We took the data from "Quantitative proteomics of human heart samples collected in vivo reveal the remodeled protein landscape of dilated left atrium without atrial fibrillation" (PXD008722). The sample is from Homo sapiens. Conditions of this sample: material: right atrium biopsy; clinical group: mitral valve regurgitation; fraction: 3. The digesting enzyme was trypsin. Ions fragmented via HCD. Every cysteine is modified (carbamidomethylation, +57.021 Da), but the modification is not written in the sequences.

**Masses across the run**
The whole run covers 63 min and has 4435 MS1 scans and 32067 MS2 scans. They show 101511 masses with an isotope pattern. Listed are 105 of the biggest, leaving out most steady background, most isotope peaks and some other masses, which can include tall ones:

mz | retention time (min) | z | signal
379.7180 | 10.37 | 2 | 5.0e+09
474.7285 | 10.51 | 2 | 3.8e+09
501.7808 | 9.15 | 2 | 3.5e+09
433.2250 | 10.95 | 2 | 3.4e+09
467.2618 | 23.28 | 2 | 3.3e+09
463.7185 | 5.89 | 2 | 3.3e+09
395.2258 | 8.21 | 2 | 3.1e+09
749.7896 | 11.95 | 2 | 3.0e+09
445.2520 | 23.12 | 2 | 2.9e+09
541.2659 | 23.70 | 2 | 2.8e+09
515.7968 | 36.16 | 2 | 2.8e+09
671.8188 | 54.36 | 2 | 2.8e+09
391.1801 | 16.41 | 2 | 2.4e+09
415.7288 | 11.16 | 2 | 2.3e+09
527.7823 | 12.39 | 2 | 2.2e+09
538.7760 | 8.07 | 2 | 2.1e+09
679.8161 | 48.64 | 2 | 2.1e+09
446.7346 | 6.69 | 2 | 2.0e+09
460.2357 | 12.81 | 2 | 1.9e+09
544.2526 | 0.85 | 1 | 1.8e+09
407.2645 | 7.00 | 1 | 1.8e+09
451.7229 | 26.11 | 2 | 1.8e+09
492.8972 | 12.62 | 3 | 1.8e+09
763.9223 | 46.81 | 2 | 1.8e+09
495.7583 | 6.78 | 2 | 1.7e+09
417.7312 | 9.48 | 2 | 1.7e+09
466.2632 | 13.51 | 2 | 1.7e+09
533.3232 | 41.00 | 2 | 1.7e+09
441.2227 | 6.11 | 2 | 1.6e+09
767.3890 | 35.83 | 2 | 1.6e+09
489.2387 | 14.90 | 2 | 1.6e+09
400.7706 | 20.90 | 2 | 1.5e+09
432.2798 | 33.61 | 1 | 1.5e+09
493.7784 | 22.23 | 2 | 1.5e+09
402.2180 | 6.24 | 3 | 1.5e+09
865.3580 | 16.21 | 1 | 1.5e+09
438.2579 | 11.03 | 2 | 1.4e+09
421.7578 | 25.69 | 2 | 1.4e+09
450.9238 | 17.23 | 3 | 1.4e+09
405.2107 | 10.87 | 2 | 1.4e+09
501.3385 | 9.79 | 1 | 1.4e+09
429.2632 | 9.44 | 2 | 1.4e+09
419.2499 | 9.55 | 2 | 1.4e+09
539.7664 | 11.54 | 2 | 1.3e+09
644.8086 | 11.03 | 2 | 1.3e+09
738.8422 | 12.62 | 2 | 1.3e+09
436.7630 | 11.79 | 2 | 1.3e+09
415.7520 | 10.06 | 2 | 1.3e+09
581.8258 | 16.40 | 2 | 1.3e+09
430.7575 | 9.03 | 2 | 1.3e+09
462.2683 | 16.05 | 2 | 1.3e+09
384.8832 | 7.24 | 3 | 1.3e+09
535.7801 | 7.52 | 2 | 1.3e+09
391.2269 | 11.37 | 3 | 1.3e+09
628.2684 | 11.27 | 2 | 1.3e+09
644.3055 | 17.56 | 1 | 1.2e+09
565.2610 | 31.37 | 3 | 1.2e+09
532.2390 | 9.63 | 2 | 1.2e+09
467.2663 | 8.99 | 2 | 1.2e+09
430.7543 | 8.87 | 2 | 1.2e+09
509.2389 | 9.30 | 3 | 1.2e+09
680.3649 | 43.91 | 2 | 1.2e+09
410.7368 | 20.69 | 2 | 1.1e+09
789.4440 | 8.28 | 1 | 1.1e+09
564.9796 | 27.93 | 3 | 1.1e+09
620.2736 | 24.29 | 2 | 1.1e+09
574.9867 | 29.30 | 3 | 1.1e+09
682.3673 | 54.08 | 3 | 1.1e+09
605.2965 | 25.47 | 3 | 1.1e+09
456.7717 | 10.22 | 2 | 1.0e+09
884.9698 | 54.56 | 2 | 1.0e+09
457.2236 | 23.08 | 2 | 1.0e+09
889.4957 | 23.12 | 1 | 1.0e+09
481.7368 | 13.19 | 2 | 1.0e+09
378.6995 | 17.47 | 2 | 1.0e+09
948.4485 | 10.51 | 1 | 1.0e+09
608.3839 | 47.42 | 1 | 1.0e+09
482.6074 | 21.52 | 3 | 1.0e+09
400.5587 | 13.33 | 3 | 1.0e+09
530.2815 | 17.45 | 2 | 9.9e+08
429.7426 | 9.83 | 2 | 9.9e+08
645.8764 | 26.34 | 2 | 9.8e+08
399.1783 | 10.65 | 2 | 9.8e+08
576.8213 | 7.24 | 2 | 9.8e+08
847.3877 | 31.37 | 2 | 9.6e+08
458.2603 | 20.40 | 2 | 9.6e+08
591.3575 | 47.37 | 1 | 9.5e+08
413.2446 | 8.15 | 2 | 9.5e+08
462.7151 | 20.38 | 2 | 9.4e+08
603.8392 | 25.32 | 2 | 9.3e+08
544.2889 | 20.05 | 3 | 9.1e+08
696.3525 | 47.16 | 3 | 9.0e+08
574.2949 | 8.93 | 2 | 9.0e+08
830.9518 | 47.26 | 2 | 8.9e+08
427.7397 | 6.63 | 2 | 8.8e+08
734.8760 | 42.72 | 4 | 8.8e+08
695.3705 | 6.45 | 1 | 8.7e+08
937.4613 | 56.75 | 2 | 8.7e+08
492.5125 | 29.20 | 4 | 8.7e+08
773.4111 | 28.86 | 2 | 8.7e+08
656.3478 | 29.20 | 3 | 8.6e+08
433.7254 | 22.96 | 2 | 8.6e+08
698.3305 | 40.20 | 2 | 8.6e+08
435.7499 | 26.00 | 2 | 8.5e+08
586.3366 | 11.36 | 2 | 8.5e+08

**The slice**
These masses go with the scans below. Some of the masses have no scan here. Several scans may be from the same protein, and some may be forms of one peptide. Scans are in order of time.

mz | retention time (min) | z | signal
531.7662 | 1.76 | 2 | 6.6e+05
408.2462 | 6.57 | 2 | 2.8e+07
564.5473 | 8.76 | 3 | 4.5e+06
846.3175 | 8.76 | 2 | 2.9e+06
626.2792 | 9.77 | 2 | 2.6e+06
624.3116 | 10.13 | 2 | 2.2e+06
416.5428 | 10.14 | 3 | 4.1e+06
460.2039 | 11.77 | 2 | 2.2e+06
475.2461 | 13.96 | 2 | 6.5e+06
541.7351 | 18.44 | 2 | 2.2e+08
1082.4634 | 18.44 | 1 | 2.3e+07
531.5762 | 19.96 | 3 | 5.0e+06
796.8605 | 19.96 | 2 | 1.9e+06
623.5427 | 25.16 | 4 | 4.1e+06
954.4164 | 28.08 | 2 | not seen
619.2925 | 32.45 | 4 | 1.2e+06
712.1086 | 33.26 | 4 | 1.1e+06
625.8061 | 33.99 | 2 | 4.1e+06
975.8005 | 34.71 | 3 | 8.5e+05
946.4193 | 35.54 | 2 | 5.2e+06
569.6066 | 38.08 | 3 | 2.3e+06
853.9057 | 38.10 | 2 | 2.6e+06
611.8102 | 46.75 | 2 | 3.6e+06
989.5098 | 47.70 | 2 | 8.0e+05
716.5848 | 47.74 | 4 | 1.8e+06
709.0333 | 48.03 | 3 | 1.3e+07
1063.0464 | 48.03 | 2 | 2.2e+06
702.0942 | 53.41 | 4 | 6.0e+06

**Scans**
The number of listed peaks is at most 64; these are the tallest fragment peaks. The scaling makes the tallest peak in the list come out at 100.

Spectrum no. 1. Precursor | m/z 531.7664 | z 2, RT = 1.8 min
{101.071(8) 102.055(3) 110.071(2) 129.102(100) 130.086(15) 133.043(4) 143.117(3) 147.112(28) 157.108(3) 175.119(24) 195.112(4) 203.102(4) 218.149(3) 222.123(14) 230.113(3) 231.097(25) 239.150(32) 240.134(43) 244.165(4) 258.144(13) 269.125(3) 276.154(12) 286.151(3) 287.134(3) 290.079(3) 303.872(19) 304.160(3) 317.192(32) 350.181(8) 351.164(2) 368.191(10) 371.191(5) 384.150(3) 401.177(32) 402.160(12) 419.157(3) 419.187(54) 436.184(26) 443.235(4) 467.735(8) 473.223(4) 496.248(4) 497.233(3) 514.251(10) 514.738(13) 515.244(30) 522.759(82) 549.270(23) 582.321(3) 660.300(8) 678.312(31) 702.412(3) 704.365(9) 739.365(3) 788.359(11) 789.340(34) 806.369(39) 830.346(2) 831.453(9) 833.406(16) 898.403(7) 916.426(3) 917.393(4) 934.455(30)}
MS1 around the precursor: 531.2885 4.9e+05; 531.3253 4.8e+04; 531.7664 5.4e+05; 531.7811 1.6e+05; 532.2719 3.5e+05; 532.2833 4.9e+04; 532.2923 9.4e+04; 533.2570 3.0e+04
Hits:
1) QKQELCEK [very high, 99%]
From: Tripartite motif-containing protein 55 (TRIM55, Q9BYV6)
Fragment ions:
m/z 101.071: a1
m/z 102.055: imm. E
m/z 129.102: y1-18
m/z 130.086: y1-17
m/z 133.043: imm. C(cam)
m/z 147.112: y1
m/z 239.150: b2-18
m/z 240.134: b2-17
m/z 258.144: y2-18
m/z 276.154: y2
m/z 290.079: int CE
m/z 368.191: b3-17
m/z 371.191: int QEL
m/z 419.157: y3-17
m/z 436.184: y3
m/z 467.735: y7(2+)
m/z 496.248: b4-18
m/z 497.233: b4-17
m/z 522.759: prec-18(2+)
m/z 549.270: y4
m/z 660.300: y5-18
m/z 678.312: y5
m/z 788.359: y6-18
m/z 789.340: y6-17
m/z 806.369: y6
m/z 898.403: b7-18
m/z 934.455: y7

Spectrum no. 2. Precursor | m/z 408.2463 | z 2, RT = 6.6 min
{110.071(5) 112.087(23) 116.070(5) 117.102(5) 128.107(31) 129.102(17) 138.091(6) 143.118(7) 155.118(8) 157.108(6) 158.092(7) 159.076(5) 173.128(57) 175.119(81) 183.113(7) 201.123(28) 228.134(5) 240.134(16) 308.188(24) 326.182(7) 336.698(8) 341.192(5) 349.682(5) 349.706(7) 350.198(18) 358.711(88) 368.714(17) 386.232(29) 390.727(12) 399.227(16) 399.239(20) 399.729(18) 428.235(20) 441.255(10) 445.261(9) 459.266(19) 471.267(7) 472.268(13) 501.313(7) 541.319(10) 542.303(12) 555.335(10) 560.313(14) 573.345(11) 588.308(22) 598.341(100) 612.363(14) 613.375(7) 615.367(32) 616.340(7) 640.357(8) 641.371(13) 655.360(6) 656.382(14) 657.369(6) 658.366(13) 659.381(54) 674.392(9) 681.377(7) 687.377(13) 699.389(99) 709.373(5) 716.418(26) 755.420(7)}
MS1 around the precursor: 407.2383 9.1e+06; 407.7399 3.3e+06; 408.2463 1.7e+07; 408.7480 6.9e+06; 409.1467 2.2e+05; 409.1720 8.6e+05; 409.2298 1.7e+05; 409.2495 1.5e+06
Hits:
1) VTGLNRR [high, 95%]
From: Polyribonucleotide nucleotidyltransferase 1, mitochondrial (PNPT1, Q8TCS8)
Fragment ions:
m/z 112.087: imm. R-17
m/z 157.108: y1-18
m/z 158.092: y1-17
m/z 159.076: int TG
m/z 173.128: a2
m/z 175.119: y1
m/z 183.113: b2-18
m/z 201.123: b2
m/z 228.134: int LN
m/z 240.134: b3-18
m/z 308.188: y5(2+)
m/z 349.706: y6-18(2+)
m/z 350.198: y6-17(2+)
m/z 358.711: y6(2+)
m/z 399.239: prec-18(2+)
m/z 399.729: prec-17(2+)
m/z 428.235: y3-17
m/z 441.255: int GLNR
m/z 445.261: y3
m/z 541.319: y4-17
m/z 598.341: y5-17
m/z 613.375: a6
m/z 615.367: y5
m/z 641.371: b6
m/z 699.389: y6-17
m/z 716.418: y6

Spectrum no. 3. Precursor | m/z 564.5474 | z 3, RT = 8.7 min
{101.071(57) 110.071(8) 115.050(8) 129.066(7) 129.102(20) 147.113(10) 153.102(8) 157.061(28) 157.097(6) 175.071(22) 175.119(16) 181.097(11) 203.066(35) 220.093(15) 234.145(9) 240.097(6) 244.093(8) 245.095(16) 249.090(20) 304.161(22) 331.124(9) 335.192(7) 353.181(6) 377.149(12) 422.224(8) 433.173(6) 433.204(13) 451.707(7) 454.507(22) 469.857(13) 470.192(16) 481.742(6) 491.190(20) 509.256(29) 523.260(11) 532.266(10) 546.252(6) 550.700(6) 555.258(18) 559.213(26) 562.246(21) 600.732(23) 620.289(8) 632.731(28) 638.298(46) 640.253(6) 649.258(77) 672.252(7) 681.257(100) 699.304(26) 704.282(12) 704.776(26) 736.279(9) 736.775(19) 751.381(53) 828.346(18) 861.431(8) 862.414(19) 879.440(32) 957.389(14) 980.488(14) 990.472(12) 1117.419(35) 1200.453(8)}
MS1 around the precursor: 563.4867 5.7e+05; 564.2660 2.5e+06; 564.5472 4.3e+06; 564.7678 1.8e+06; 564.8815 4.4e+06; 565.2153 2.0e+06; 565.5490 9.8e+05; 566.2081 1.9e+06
Hits:
1) SDQPM[+15.9949]CEEHEEER [very high, 99%]
From: Tripartite motif-containing protein 55 (TRIM55, Q9BYV6)
Fragment ions:
m/z 101.071: imm. Q
m/z 110.071: imm. H
m/z 175.071: a2
m/z 175.119: y1
m/z 203.066: b2
m/z 304.161: y2
m/z 331.124: b3
m/z 433.204: y3
m/z 454.507: y10(3+)
m/z 470.192: y7-18(2+)
m/z 550.700: y8-17(2+)
m/z 559.213: y8(2+)
m/z 562.246: y4
m/z 600.732: y9-64(2+)
m/z 632.731: y9(2+)
m/z 649.258: y10-64(2+)
m/z 672.252: y10-18(2+)
m/z 681.257: y10(2+)
m/z 699.304: y5
m/z 736.279: y11-18(2+)
m/z 736.775: y11-17(2+)
m/z 828.346: y6
m/z 957.389: y7
m/z 1117.419: y8
m/z 1200.453: y9-64

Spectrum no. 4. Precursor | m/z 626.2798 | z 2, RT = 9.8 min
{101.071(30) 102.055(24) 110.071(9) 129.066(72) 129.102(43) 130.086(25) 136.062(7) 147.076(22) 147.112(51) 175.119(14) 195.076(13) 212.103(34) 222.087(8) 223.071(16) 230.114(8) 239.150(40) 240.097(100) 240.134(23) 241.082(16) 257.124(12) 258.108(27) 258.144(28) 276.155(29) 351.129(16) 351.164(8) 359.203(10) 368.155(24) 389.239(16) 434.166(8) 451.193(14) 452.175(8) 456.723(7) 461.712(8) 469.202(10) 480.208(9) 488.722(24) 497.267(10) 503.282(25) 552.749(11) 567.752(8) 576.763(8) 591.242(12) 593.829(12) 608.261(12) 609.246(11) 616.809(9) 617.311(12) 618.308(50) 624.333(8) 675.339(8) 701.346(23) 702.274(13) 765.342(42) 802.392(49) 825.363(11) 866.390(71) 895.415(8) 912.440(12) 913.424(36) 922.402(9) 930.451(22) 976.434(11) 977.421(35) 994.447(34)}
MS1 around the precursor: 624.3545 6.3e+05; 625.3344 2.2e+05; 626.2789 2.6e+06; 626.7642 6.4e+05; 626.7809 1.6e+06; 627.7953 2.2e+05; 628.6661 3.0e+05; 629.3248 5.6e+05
Hits:
1) EQQTM[+15.9949]DNLEK [very high, 99%]
From: Tripartite motif-containing protein 55 (TRIM55, Q9BYV6)
Fragment ions:
m/z 101.071: imm. Q
m/z 102.055: a1
m/z 129.102: y1-18
m/z 130.086: y1-17
m/z 147.112: y1
m/z 230.114: a2
m/z 240.097: b2-18
m/z 241.082: b2-17
m/z 257.124: int QQ
m/z 258.108: b2
m/z 258.144: y2-18
m/z 276.155: y2
m/z 368.155: b3-18
m/z 389.239: y3
m/z 469.202: b4-18
m/z 488.722: y8-18(2+)
m/z 503.282: y4
m/z 552.749: y9-18(2+)
m/z 618.308: y5
m/z 701.346: y6-64
m/z 765.342: y6
m/z 802.392: y7-64
m/z 866.390: y7
m/z 930.451: y8-64
m/z 976.434: y8-18
m/z 977.421: y8-17
m/z 994.447: y8

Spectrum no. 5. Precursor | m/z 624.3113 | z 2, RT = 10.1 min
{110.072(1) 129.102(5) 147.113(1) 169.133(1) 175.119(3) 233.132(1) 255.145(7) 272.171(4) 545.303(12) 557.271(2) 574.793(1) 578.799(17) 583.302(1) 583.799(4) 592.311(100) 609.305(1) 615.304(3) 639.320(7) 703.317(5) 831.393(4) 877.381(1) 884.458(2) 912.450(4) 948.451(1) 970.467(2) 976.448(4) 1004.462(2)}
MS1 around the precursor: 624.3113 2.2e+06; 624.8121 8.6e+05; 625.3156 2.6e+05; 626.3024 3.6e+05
Hits:
1) M[+15.9949]LRGNDSSVPR [very high, 99%]
From: Sec1 family domain-containing protein 1 (SCFD1, Q8WVM8)
Fragment ions:
m/z 175.119: y1
m/z 233.132: a2
m/z 255.145: y2-17
m/z 272.171: y2
m/z 545.303: y5
m/z 592.311: prec-64(2+)
m/z 615.304: prec-18(2+)
m/z 639.320: b6-64
m/z 703.317: b6
m/z 831.393: y8
m/z 877.381: b8
m/z 912.450: b9-64
m/z 948.451: a9
m/z 970.467: y9-17
m/z 976.448: b9

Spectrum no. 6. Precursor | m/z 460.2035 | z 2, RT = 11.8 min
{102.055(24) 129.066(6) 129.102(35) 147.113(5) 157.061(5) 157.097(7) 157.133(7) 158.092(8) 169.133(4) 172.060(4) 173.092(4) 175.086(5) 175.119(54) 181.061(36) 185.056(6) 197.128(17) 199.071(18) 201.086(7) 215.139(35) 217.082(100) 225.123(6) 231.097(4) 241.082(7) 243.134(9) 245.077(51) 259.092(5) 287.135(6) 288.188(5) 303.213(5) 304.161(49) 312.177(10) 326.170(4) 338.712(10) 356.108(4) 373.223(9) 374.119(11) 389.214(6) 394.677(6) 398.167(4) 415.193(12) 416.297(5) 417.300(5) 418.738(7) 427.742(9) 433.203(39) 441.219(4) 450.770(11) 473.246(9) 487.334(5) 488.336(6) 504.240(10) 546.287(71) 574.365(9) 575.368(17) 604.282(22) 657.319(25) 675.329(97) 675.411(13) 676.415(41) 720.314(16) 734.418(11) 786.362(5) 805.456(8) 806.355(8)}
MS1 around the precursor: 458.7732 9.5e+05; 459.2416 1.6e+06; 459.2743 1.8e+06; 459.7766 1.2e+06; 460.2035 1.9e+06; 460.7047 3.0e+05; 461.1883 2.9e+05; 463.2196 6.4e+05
Hits:
1) DEELEER [very high, 98%]
From: Transgelin (TAGLN, Q01995) (or a close relative)
Fragment ions:
m/z 102.055: imm. E
m/z 158.092: y1-17
m/z 175.119: y1
m/z 217.082: a2
m/z 231.097: int EE-28
m/z 241.082: int EE-18
m/z 245.077: b2
m/z 259.092: int EE
m/z 287.135: y2-17
m/z 304.161: y2
m/z 356.108: b3-18
m/z 374.119: b3
m/z 415.193: y3-18
m/z 433.203: y3
m/z 546.287: y4
m/z 657.319: y5-18
m/z 675.329: y5
m/z 786.362: y6-18
Likely interfering peptide: EITSAIKR (2+), giving b2 243.134, y2 303.213, y3 416.297, y4 487.334, y5 574.365, y6 675.411

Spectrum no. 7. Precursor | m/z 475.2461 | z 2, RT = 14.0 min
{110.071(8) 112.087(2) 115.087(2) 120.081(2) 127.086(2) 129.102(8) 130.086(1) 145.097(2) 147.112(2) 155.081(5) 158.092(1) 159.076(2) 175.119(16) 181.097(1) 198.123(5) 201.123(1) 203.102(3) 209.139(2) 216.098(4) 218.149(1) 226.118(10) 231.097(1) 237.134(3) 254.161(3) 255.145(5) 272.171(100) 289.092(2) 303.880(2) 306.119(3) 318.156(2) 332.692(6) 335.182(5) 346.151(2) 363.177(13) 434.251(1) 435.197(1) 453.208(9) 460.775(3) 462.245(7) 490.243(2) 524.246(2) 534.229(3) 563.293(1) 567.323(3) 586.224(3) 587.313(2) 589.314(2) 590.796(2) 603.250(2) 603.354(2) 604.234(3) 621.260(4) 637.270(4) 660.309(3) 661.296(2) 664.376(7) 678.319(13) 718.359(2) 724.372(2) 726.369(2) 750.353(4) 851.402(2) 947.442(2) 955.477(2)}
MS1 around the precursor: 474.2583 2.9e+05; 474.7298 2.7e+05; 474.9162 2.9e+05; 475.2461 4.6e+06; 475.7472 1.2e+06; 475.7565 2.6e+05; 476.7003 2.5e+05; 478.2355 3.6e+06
Hits: unknown

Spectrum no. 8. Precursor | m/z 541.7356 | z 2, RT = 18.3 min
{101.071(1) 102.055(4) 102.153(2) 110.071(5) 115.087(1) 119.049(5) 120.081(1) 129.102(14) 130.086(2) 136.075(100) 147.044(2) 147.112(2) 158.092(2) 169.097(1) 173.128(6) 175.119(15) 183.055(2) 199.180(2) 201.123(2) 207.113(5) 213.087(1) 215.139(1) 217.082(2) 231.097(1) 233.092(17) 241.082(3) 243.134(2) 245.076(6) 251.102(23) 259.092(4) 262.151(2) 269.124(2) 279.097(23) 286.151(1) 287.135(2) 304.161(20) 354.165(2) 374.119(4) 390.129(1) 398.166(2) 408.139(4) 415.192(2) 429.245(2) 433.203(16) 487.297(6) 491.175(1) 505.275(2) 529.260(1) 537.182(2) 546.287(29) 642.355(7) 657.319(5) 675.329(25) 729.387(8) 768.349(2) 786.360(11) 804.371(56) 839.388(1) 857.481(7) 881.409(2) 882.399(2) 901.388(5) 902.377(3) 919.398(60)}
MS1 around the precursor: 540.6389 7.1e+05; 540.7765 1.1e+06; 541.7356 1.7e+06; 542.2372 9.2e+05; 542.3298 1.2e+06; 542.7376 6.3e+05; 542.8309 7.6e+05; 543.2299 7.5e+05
Compared with scan 6, the neutral mass is about 163.06 Da heavier. Shared peaks include that scan's y1, y2, y3, y4 and y5. Moved by the same mass: scan 6's b2 to 408.139 (b3 here), b3 to 537.182 (b4 here).
Hits:
1) YDEELEER [very high, 99%]
From: Transgelin (TAGLN, Q01995)
Fragment ions:
m/z 102.055: imm. E
m/z 136.075: imm. Y
m/z 158.092: y1-17
m/z 175.119: y1
m/z 215.139: int EL-28
m/z 217.082: int DE-28
m/z 231.097: int EE-28
m/z 241.082: int EE-18
m/z 243.134: int EL
m/z 245.076: int DE
m/z 251.102: a2
m/z 259.092: int EE
m/z 279.097: b2
m/z 286.151: y2-18
m/z 287.135: y2-17
m/z 304.161: y2
m/z 374.119: int DEE
m/z 390.129: b3-18
m/z 408.139: b3
m/z 415.192: y3-18
m/z 433.203: y3
m/z 529.260: y4-17
m/z 537.182: b4
m/z 546.287: y4
m/z 657.319: y5-18
m/z 675.329: y5
m/z 786.360: y6-18
m/z 804.371: y6
m/z 901.388: y7-18
m/z 902.377: y7-17
m/z 919.398: y7

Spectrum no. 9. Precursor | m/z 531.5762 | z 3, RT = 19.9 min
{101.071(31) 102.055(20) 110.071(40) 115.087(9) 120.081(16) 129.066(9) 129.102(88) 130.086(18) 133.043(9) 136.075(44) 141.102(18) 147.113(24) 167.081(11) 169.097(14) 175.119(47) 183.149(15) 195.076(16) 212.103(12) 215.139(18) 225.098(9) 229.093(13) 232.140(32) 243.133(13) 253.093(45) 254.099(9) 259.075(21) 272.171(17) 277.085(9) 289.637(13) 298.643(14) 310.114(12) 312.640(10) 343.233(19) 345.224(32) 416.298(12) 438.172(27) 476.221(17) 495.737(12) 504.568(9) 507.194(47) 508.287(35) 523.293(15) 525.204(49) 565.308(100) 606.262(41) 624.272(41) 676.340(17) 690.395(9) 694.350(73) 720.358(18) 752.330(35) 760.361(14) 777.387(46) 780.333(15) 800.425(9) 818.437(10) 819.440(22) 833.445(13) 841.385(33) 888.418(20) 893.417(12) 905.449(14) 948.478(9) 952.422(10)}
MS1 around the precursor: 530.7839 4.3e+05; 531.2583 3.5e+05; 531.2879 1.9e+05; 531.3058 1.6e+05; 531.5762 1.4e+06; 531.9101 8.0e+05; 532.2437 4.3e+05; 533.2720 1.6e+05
Hits:
1) DHGQSVQM[+15.9949]EGYLGR [very high, 99%]
From: Isoform 2 of Spectrin beta chain, erythrocytic (SPTB, P11277-2)
Fragment ions:
m/z 101.071: imm. Q
m/z 102.055: imm. E
m/z 110.071: imm. H
m/z 136.075: imm. Y
m/z 175.119: y1
m/z 225.098: a2
m/z 232.140: y2
m/z 253.093: b2
m/z 254.099: b5-18(2+)
m/z 259.075: int M[+15.9949]E-18
m/z 277.085: int M[+15.9949]E
m/z 310.114: b3
m/z 312.640: b6(2+)
m/z 345.224: y3
m/z 438.172: b4
m/z 476.221: y8-18(2+)
m/z 507.194: b5-18
m/z 508.287: y4
m/z 525.204: b5
m/z 565.308: y5
m/z 606.262: b6-18
m/z 624.272: b6
m/z 676.340: y6-18
m/z 694.350: y6
m/z 752.330: b7
m/z 777.387: y7-64
m/z 841.385: y7
m/z 905.449: y8-64
m/z 952.422: y8-17

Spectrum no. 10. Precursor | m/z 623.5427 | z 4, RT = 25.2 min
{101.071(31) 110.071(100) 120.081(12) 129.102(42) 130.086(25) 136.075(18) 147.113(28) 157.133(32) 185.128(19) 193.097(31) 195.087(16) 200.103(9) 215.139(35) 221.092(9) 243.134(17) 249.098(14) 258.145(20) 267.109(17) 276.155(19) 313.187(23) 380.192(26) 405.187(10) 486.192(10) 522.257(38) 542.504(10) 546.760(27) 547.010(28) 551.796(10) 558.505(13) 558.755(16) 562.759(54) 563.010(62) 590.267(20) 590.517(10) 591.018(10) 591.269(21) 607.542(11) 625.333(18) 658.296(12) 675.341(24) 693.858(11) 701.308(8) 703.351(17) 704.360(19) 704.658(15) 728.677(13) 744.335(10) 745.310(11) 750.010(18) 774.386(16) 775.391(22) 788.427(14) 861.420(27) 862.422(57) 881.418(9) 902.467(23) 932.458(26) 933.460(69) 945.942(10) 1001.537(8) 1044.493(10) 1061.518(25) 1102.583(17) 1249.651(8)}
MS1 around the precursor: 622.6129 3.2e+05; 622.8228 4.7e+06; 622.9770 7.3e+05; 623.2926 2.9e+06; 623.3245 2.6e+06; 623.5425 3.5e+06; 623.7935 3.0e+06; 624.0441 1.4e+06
Hits:
1) IEHGYENM[+15.9949]NHFTVNLNREEK at M+1 [very high, 99%]
From: Tripartite motif-containing protein 55 (TRIM55, Q9BYV6)
Fragment ions:
m/z 110.071: imm. H
m/z 120.081: imm. F
m/z 129.102: y1-18
m/z 130.086: y1-17
m/z 136.075: imm. Y
m/z 147.113: y1
m/z 215.139: a2
m/z 243.134: b2
m/z 258.145: y2-18
m/z 276.155: y2
m/z 380.192: b3
m/z 551.796: y9(2+)
m/z 562.759: y18(4+)
m/z 563.010: y18(4+) isotope
m/z 625.333: y10(2+)
m/z 675.341: y5
m/z 693.858: y11(2+)
m/z 745.310: b12(2+)
m/z 750.010: y18(3+)
m/z 788.427: y6
m/z 881.418: y14(2+)
m/z 902.467: y7
m/z 945.942: y15(2+)
m/z 1001.537: y8
m/z 1102.583: y9
m/z 1249.651: y10

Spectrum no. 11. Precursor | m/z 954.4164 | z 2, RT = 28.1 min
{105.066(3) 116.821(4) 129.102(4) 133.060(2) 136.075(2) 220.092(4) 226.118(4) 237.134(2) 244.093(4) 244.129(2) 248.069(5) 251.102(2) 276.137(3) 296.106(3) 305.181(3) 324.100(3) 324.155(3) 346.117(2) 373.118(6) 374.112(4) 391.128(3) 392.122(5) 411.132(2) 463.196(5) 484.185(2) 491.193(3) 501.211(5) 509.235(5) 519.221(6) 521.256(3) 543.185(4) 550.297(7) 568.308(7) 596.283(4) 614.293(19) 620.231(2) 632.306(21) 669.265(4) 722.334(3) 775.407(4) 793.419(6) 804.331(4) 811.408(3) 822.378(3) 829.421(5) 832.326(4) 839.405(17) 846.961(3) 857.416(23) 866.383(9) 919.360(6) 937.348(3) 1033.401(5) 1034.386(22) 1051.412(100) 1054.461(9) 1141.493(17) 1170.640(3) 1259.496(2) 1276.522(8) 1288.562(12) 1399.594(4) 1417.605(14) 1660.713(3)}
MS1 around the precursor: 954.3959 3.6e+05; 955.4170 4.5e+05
Hits:
1) ENM[+15.9949]KLPQPPEGQCYSN [very high, 99%]
From: Ubiquitin-conjugating enzyme E2 variant 1 (UBE2V1, Q13404)
Fragment ions:
m/z 133.060: y1
m/z 136.075: imm. Y
m/z 220.092: y2
m/z 226.118: int PQ
m/z 244.093: b2
m/z 251.102: int YS
m/z 276.137: int M[+15.9949]K
m/z 296.106: int CY-28
m/z 324.100: int CY
m/z 324.155: int PPE
m/z 346.117: int GQC
m/z 373.118: b3-18
m/z 391.128: b3
m/z 411.132: int CYS
m/z 501.211: b4-18
m/z 509.235: int PPEGQ
m/z 519.221: b4
m/z 543.185: y4
m/z 568.308: b5-64
m/z 614.293: b5-18
m/z 632.306: b5
m/z 669.265: int PPEGQC
m/z 793.419: b7-64
m/z 829.421: a7
m/z 839.405: b7-18
m/z 857.416: b7
m/z 1033.401: y9-18
m/z 1034.386: y9-17
m/z 1051.412: y9
m/z 1259.496: y11-17
m/z 1276.522: y11

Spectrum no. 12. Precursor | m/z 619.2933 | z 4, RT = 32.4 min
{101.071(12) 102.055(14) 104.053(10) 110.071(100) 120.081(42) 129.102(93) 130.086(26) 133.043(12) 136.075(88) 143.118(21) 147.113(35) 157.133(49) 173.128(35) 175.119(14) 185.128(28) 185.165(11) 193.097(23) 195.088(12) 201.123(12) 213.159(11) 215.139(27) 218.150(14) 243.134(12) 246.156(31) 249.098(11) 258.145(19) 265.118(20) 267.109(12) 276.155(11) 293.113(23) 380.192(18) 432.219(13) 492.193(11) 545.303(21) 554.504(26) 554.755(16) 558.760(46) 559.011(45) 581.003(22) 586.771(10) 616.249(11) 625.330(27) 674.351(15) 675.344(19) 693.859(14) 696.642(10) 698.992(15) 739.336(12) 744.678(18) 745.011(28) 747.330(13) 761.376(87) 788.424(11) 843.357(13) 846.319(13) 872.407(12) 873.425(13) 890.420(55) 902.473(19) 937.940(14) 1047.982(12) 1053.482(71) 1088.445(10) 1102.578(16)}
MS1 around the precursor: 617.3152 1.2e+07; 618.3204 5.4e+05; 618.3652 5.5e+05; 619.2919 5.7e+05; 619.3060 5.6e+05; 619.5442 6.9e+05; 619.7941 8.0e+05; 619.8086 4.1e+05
Hits:
1) IEHGYENMNHFTVNLNREEK [very high, 99%]
From: Tripartite motif-containing protein 55 (TRIM55, Q9BYV6)
Fragment ions:
m/z 102.055: imm. E
m/z 104.053: imm. M
m/z 110.071: imm. H
m/z 120.081: imm. F
m/z 129.102: y1-18
m/z 130.086: y1-17
m/z 136.075: imm. Y
m/z 147.113: y1
m/z 215.139: a2
m/z 243.134: b2
m/z 258.145: y2-18
m/z 276.155: y2
m/z 380.192: b3
m/z 558.760: y18(4+)
m/z 559.011: y18(4+) isotope
m/z 625.330: y10(2+)
m/z 675.344: y5
m/z 693.859: y11(2+)
m/z 698.992: y17(3+)
m/z 744.678: y18(3+)
m/z 745.011: y18(3+) isotope
m/z 788.424: y6
m/z 843.357: b7
m/z 873.425: y14(2+)
m/z 902.473: y7
m/z 937.940: y15(2+)
m/z 1047.982: y17(2+)
m/z 1088.445: b9
m/z 1102.578: y9
Likely interfering peptide: ALYESELADAR (2+), giving y1 175.119, b2 185.128, y2 246.156, y4 432.219, y5 545.303, y7 761.376, y8 890.420, y9 1053.482

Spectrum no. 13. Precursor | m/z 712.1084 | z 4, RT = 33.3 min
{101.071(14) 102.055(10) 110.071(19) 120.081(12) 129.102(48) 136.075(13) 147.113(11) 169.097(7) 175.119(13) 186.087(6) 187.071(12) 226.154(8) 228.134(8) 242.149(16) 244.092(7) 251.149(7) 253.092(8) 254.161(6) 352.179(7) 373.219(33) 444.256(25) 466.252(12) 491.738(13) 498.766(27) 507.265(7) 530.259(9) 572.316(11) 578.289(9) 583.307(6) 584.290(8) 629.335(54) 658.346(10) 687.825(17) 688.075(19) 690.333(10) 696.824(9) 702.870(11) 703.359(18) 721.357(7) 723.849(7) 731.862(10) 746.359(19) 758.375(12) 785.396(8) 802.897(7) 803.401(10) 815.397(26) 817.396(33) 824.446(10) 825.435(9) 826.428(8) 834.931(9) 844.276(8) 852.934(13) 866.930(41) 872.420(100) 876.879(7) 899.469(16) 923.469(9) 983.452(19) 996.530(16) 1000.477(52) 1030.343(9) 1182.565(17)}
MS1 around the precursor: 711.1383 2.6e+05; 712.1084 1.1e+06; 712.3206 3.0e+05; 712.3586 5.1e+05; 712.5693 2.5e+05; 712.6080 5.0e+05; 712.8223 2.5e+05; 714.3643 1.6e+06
Hits:
1) AGIPKEEVKEAYM[+15.9949]GNVLQGGEGQAPTR [very high, 99%]
From: Acetyl-CoA acetyltransferase, mitochondrial (ACAT1, P24752)
Fragment ions:
m/z 101.071: a2
m/z 102.055: imm. E
m/z 136.075: imm. Y
m/z 169.097: int AP
m/z 175.119: y1
m/z 186.087: int QG
m/z 187.071: int GE
m/z 226.154: int PK
m/z 242.149: b3
m/z 244.092: int GGE
m/z 373.219: y3
m/z 444.256: y4
m/z 491.738: y10-18(2+)
m/z 572.316: y5
m/z 578.289: b16(3+)
m/z 583.307: int PKEEV
m/z 629.335: y6
m/z 658.346: b12(2+)
m/z 731.862: b13(2+)
m/z 758.375: y7
m/z 815.397: y8
m/z 817.396: b15(2+)
m/z 824.446: b8
m/z 866.930: b16(2+)
m/z 872.420: y9
m/z 923.469: b17(2+)
m/z 983.452: y10-17
m/z 1000.477: y10

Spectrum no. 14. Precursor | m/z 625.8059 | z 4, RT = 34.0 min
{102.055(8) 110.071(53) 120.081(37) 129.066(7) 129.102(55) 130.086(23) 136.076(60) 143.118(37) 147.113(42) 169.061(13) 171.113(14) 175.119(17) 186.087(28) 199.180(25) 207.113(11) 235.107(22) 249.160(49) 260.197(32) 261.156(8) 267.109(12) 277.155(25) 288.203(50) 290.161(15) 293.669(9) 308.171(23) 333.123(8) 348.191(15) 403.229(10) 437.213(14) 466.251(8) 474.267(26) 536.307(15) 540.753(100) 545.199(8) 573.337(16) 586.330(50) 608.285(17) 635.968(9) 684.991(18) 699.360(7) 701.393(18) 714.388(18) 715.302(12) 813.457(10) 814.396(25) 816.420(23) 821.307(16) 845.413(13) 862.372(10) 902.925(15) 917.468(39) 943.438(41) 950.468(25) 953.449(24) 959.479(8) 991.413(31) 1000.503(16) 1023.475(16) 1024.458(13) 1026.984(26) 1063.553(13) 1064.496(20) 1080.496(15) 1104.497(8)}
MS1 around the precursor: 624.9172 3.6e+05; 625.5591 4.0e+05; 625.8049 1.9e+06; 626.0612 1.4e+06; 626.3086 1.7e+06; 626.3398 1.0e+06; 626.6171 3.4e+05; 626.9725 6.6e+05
Hits:
1) LYAVFTDYEHDKVSRDEAVNK at M+1 [high, 90%]
From: Polyribonucleotide nucleotidyltransferase 1, mitochondrial (PNPT1, Q8TCS8)
Fragment ions:
m/z 102.055: imm. E
m/z 110.071: imm. H
m/z 120.081: imm. F
m/z 129.102: y1-18
m/z 130.086: y1-17
m/z 136.076: imm. Y
m/z 147.113: y1
m/z 249.160: a2
m/z 261.156: y2
m/z 277.155: b2
m/z 348.191: b3
m/z 545.199: int DYEH
m/z 635.968: y16(3+)
m/z 684.991: y17(3+)
m/z 699.360: y12(2+)
m/z 845.413: y14(2+)
m/z 902.925: y15(2+)
m/z 953.449: y16(2+)
m/z 1000.503: y9-17
m/z 1026.984: y17(2+)

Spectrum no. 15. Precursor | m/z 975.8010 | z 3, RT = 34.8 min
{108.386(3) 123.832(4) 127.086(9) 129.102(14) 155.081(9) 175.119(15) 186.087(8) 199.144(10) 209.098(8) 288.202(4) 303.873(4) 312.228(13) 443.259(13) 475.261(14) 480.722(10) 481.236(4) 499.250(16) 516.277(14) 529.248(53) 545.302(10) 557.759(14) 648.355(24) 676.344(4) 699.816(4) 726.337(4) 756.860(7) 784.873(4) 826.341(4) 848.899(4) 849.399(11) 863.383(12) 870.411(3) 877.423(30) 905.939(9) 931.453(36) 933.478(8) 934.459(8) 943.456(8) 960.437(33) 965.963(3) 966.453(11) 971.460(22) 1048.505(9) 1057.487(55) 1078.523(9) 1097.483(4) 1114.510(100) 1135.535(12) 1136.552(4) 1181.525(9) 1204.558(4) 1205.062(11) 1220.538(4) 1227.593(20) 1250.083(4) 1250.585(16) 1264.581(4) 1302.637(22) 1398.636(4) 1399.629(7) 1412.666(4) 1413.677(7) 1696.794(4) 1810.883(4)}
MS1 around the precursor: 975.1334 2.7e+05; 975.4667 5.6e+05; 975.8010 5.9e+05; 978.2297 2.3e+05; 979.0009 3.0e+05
Hits:
1) KATTNPPCTPGSEGLGQIGPPGSEDSNVR at M+2 [high, 90%]
From: Tripartite motif-containing protein 55 (TRIM55, Q9BYV6)
Fragment ions:
m/z 127.086: int PG-28
m/z 155.081: int PG
m/z 175.119: y1
m/z 186.087: int GQ
m/z 475.261: y4
m/z 480.722: y9(2+)
m/z 499.250: b5-17
m/z 516.277: b5
m/z 529.248: y10(2+)
m/z 557.759: y11(2+)
m/z 699.816: b14(2+)
m/z 784.873: b16(2+)
m/z 848.899: b17(2+)
m/z 849.399: b17(2+) isotope
m/z 863.383: y8
m/z 870.411: b8
m/z 960.437: y9
m/z 971.460: b9
m/z 1057.487: y10
m/z 1097.483: y11-17
m/z 1114.510: y11
m/z 1204.558: y24(2+)
m/z 1205.062: y24(2+) isotope
m/z 1227.593: y12
m/z 1398.636: b14
m/z 1399.629: b14 isotope
m/z 1412.666: y14
m/z 1413.677: y14 isotope
m/z 1696.794: b17

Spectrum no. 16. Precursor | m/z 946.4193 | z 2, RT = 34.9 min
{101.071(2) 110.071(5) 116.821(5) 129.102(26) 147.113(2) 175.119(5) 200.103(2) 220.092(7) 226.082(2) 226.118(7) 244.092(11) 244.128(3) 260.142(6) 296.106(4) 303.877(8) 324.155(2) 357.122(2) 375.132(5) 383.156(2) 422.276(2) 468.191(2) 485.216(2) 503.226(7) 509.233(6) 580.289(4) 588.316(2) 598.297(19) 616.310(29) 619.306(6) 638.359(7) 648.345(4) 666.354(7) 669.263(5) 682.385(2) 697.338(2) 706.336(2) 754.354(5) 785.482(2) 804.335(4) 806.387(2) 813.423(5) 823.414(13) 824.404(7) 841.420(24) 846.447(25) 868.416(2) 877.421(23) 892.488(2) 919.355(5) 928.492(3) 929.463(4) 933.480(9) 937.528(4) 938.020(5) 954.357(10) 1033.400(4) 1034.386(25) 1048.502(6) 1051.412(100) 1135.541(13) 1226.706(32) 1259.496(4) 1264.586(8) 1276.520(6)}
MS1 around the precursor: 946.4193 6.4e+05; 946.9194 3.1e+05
Relative to scan 11, this peptide measures about 15.99 Da lighter. Shared peaks include that scan's b2, y2, y9 and y11. Shifted by that mass: that scan's b3 to 375.132, b4 to 503.226, b5 to 616.310, b7 to 841.420.
Hits:
1) ENMKLPQPPEGQCYSN [very high, 99%]
From: Ubiquitin-conjugating enzyme E2 variant 1 (UBE2V1, Q13404)
Fragment ions:
m/z 101.071: imm. Q
m/z 220.092: y2
m/z 226.082: b2-18
m/z 226.118: int PQ
m/z 244.092: b2
m/z 260.142: int MK
m/z 324.155: int PPE
m/z 357.122: b3-18
m/z 375.132: b3
m/z 383.156: y3
m/z 485.216: b4-18
m/z 503.226: b4
m/z 509.233: int PPEGQ
m/z 588.316: a5
m/z 598.297: b5-18
m/z 616.310: b5
m/z 669.263: int PPEGQC
m/z 813.423: a7
m/z 823.414: b7-18
m/z 841.420: b7
m/z 954.357: y8
m/z 1033.400: y9-18
m/z 1034.386: y9-17
m/z 1051.412: y9
m/z 1259.496: y11-17
m/z 1276.520: y11

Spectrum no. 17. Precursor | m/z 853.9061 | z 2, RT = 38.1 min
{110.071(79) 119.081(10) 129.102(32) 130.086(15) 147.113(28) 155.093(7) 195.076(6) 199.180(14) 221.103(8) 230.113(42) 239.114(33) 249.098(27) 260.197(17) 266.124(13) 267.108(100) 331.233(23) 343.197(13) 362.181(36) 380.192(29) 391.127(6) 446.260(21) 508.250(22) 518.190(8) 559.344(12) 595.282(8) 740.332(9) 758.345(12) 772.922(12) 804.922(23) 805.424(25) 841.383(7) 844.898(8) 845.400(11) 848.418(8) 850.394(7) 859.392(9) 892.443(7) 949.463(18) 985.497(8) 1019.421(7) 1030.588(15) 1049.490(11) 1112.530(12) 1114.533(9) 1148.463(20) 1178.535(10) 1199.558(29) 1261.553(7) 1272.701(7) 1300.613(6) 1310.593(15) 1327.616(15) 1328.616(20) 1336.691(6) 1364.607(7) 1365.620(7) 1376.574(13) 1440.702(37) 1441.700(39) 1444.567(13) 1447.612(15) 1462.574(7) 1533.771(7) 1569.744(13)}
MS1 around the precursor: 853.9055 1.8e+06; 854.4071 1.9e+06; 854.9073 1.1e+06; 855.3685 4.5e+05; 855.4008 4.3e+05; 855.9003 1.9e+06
Hits:
1) TQLWEAQAEM[+15.9949]ENIK [very high, 99%]
From: Rab GTPase-binding effector protein 1 (RABEP1, Q15276)
Fragment ions:
m/z 129.102: y1-18
m/z 130.086: y1-17
m/z 147.113: y1
m/z 230.113: b2
m/z 260.197: y2
m/z 343.197: b3
m/z 844.898: prec-18(2+)
m/z 845.400: prec-17(2+)
m/z 850.394: y7
m/z 985.497: y9-64
m/z 1049.490: y9
m/z 1114.533: y10-64
m/z 1178.535: y10
m/z 1300.613: y11-64
m/z 1364.607: y11
m/z 1365.620: y11 isotope
m/z 1447.612: b12

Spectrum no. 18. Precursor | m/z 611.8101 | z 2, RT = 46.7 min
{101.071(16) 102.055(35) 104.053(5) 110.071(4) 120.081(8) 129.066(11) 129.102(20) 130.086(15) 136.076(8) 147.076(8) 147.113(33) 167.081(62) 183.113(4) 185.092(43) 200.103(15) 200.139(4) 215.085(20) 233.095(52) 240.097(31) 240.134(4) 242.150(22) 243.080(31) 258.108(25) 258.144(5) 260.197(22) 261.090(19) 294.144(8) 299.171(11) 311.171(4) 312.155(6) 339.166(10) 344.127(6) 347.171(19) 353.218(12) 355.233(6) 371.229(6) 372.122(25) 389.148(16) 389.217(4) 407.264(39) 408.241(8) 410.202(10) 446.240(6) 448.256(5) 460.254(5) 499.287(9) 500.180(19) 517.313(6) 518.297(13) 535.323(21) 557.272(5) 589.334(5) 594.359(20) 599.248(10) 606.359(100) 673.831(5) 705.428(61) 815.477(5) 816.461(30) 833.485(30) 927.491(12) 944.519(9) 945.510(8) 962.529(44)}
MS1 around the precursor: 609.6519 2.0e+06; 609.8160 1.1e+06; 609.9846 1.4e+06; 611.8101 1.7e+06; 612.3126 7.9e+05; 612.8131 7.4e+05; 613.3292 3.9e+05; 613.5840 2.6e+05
Hits:
1) Q[+0.9840]MEQVAQFLK [very high, 99%]
From: Transgelin (TAGLN, Q01995)
Fragment ions:
m/z 101.071: imm. Q
m/z 102.055: a1
m/z 104.053: imm. M
m/z 120.081: imm. F
m/z 129.102: y1-18
m/z 130.086: y1-17
m/z 147.113: y1
m/z 200.103: int AQ
m/z 233.095: a2
m/z 240.097: int EQ-18
m/z 243.080: b2-18
m/z 258.108: int EQ
m/z 260.197: y2
m/z 261.090: b2
m/z 299.171: int QVA
m/z 347.171: int AQF
m/z 353.218: y6(2+)
m/z 372.122: b3-18
m/z 389.148: int MEQ
m/z 389.217: int QFL
m/z 407.264: y3
m/z 446.240: int VAQF
m/z 460.254: int AQFL
m/z 500.180: b4-18
m/z 517.313: y4-18
m/z 518.297: y4-17
m/z 535.323: y4
m/z 589.334: y5-17
m/z 599.248: b5-18
m/z 606.359: y5
m/z 705.428: y6
m/z 816.461: y7-17
m/z 833.485: y7
m/z 944.519: y8-18
m/z 945.510: y8-17
m/z 962.529: y8

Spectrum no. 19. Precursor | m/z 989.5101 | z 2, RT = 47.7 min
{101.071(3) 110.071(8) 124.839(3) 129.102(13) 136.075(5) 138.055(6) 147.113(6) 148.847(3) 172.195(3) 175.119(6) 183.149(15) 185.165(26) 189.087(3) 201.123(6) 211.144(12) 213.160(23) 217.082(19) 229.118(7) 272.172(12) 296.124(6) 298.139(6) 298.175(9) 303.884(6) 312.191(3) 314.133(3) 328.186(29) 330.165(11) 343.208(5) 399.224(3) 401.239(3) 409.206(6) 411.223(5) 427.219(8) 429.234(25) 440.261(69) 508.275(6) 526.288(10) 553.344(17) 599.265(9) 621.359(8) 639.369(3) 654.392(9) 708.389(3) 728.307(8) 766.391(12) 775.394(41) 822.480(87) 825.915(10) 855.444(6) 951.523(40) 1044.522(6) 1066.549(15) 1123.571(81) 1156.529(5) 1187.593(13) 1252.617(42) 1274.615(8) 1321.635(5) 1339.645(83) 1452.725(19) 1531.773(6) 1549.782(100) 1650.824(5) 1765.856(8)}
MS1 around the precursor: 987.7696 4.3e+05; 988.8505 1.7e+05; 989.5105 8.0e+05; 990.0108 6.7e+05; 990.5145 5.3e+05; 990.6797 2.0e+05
Hits:
1) VLDTPLSEGDEPATLPAPR [very high, 99%]
From: Isoform 2 of Spectrin beta chain, erythrocytic (SPTB, P11277-2)
Fragment ions:
m/z 175.119: y1
m/z 183.149: int PL-28
m/z 185.165: a2
m/z 189.087: int DT-28
m/z 201.123: int LS
m/z 211.144: int PL
m/z 213.160: b2
m/z 217.082: int DT
m/z 229.118: int LD
m/z 272.172: y2
m/z 296.124: int DTP-18
m/z 298.139: int EPA
m/z 298.175: int PLS
m/z 312.191: int TPL
m/z 314.133: int DTP
m/z 328.186: b3
m/z 330.165: int LDT
m/z 343.208: y3
m/z 399.224: int TPLS
m/z 401.239: a4
m/z 411.223: b4-18
m/z 427.219: int LDTP
m/z 429.234: b4
m/z 440.261: y4
m/z 508.275: b5-18
m/z 526.288: b5
m/z 553.344: y5
m/z 599.265: int PLSEGD
m/z 621.359: b6-18
m/z 639.369: b6
m/z 654.392: y6
m/z 708.389: b7-18
m/z 766.391: y15-18(2+)
m/z 775.394: y15(2+)
m/z 822.480: y8
m/z 825.915: y16(2+)
m/z 855.444: b8
m/z 951.523: y9
m/z 1066.549: y10
m/z 1123.571: y11
m/z 1156.529: b11
m/z 1252.617: y12
m/z 1321.635: y13-18
m/z 1339.645: y13
m/z 1452.725: y14
m/z 1531.773: y15-18
m/z 1549.782: y15
m/z 1650.824: y16
m/z 1765.856: y17

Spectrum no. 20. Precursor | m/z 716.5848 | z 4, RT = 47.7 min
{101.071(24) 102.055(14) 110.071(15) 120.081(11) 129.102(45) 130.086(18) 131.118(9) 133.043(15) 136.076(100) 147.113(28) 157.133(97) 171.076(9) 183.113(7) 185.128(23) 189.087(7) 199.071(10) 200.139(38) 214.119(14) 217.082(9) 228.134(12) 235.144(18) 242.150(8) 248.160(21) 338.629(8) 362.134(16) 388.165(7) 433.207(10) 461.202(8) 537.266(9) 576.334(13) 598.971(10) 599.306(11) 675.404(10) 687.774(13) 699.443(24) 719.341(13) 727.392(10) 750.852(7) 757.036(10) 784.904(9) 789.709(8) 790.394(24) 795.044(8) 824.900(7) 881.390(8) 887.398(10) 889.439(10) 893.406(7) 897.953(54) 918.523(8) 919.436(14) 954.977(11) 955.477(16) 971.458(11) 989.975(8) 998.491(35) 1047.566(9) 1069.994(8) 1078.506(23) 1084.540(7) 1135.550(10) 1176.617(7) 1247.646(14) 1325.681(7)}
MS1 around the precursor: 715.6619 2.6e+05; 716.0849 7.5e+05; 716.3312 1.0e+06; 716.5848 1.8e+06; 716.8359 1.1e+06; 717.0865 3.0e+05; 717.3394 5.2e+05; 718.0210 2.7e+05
Hits:
1) ESYVN[+0.9840]LCSNPEDKLQIYRDNFEK at M+1 [high, 85%]
2) ESYVNLCSNPEDKLQIYRDNFEK at M+2 [very low, 5%]
The extra dalton could be deamidation or an isotope peak.
From: Cullin-5 (CUL5, Q93034)
Fragment ions (best match):
m/z 101.071: imm. Q
m/z 102.055: a1
m/z 120.081: imm. F
m/z 129.102: y1-18
m/z 130.086: y1-17
m/z 133.043: imm. C(cam)
m/z 136.076: imm. Y
m/z 147.113: y1
m/z 189.087: a2
m/z 199.071: b2-18
m/z 217.082: b2
m/z 242.150: int LQ
m/z 362.134: b3-18
m/z 461.202: b4-18
m/z 537.266: y4
m/z 598.971: y14(3+)
m/z 599.306: y14(3+) isotope
m/z 719.341: y17(3+)
m/z 727.392: y11(2+)
m/z 757.036: y18(3+)
m/z 784.904: y12(2+)
m/z 881.390: b15-17(2+)
m/z 889.439: y14-17(2+)
m/z 897.953: y14(2+)
m/z 954.977: y15(2+)
m/z 955.477: y15(2+) isotope
m/z 971.458: y7
m/z 989.975: y16-17(2+)
m/z 998.491: y16(2+)
m/z 1069.994: y17-17(2+)
m/z 1078.506: y17(2+)
m/z 1084.540: y8
m/z 1325.681: y10

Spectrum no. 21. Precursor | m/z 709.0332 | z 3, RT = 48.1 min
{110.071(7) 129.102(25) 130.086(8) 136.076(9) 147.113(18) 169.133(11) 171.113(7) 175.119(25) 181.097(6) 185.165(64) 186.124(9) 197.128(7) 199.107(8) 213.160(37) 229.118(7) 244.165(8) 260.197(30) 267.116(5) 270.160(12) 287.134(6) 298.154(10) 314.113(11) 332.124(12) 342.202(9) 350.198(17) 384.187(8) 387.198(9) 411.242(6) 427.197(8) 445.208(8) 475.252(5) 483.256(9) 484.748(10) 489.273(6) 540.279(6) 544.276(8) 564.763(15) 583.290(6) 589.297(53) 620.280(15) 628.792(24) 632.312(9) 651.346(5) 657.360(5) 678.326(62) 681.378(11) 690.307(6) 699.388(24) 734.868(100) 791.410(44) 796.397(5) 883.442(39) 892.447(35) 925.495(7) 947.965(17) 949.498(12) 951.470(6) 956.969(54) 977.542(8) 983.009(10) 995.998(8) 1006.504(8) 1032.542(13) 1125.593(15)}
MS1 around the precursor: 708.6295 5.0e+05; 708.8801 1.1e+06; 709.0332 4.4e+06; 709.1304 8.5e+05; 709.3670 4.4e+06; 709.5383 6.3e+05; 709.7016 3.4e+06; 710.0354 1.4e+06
Hits:
1) LVEW[+15.9949]IIVQCGPDVGRPDR [high, 90%]
From: Transgelin (TAGLN, Q01995)
Fragment ions:
m/z 175.119: y1
m/z 185.165: a2
m/z 213.160: b2
m/z 229.118: int VE
m/z 314.113: int EW[+15.9949]-18
m/z 332.124: int EW[+15.9949]
m/z 342.202: b3
m/z 350.198: y6(2+)
m/z 387.198: y3
m/z 427.197: int EW[+15.9949]I-18
m/z 445.208: int EW[+15.9949]I
m/z 484.748: y9(2+)
m/z 544.276: b4
m/z 564.763: y10(2+)
m/z 583.290: y5-17
m/z 620.280: y11-17(2+)
m/z 628.792: y11(2+)
m/z 657.360: b5
m/z 678.326: y12(2+)
m/z 681.378: y6-18
m/z 699.388: y6
m/z 734.868: y13(2+)
m/z 791.410: y14(2+)
m/z 796.397: y7-18
m/z 883.442: y15-18(2+)
m/z 892.447: y15(2+)
m/z 947.965: y16-18(2+)
m/z 951.470: y9-17
m/z 956.969: y16(2+)
m/z 1006.504: y17(2+)

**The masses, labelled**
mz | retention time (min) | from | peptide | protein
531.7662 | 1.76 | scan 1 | QKQELCEK | TRIM55
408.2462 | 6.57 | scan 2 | VTGLNRR | PNPT1
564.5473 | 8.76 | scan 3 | SDQPM[+15.9949]CEEHEEER | TRIM55
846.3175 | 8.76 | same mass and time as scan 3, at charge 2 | SDQPM[+15.9949]CEEHEEER | TRIM55
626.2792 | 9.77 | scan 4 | EQQTM[+15.9949]DNLEK | TRIM55
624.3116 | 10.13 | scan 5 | M[+15.9949]LRGNDSSVPR | SCFD1
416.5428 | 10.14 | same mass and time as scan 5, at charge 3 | M[+15.9949]LRGNDSSVPR | SCFD1
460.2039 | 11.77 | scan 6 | DEELEER | TAGLN (or a close relative)
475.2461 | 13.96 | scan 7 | not assigned | -
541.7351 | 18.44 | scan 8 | YDEELEER | TAGLN
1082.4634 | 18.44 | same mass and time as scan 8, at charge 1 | YDEELEER | TAGLN
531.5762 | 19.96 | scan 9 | DHGQSVQM[+15.9949]EGYLGR | SPTB
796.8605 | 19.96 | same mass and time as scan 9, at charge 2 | DHGQSVQM[+15.9949]EGYLGR | SPTB
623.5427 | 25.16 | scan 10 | IEHGYENM[+15.9949]NHFTVNLNREEK at M+1 | TRIM55
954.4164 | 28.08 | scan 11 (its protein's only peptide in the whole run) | ENM[+15.9949]KLPQPPEGQCYSN | UBE2V1 (rests on one peptide)
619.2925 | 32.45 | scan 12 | IEHGYENMNHFTVNLNREEK | TRIM55
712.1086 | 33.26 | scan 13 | AGIPKEEVKEAYM[+15.9949]GNVLQGGEGQAPTR | ACAT1
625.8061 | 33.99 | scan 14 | LYAVFTDYEHDKVSRDEAVNK at M+1 | PNPT1
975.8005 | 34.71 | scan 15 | KATTNPPCTPGSEGLGQIGPPGSEDSNVR at M+2 | TRIM55
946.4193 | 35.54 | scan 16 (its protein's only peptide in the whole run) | ENMKLPQPPEGQCYSN | UBE2V1 (rests on one peptide)
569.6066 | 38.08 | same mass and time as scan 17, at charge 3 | TQLWEAQAEM[+15.9949]ENIK | RABEP1
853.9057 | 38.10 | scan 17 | TQLWEAQAEM[+15.9949]ENIK | RABEP1
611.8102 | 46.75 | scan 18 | Q[+0.9840]MEQVAQFLK | TAGLN
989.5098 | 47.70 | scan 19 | VLDTPLSEGDEPATLPAPR | SPTB
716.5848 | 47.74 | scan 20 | ESYVN[+0.9840]LCSNPEDKLQIYRDNFEK at M+1 | CUL5
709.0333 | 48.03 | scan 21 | LVEW[+15.9949]IIVQCGPDVGRPDR | TAGLN
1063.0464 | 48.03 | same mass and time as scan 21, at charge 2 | LVEW[+15.9949]IIVQCGPDVGRPDR | TAGLN
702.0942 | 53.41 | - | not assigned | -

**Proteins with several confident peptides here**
- Scans 1, 3, 4, 10, 12 and 15: 5 peptides of Tripartite motif-containing protein 55 (TRIM55, Q9BYV6). These scans cover residues 13-22, 119-131, 207-214, 300-319 and 452-480 of its 548 residues.
- Scans 2 and 14: 2 peptides of Polyribonucleotide nucleotidyltransferase 1, mitochondrial (PNPT1, Q8TCS8). These scans cover residues 295-315 and 440-446 of its 783 residues.
- Scans 6, 8, 18 and 21: 4 peptides of Transgelin (TAGLN, Q01995). These scans cover residues 22-47 and 90-99 of its 201 residues. 1 of the peptides could also come from a close relative.
- Scans 9 and 19: 2 peptides of Isoform 2 of Spectrin beta chain, erythrocytic (SPTB, P11277-2). These scans cover residues 2155-2187 of its 2328 residues.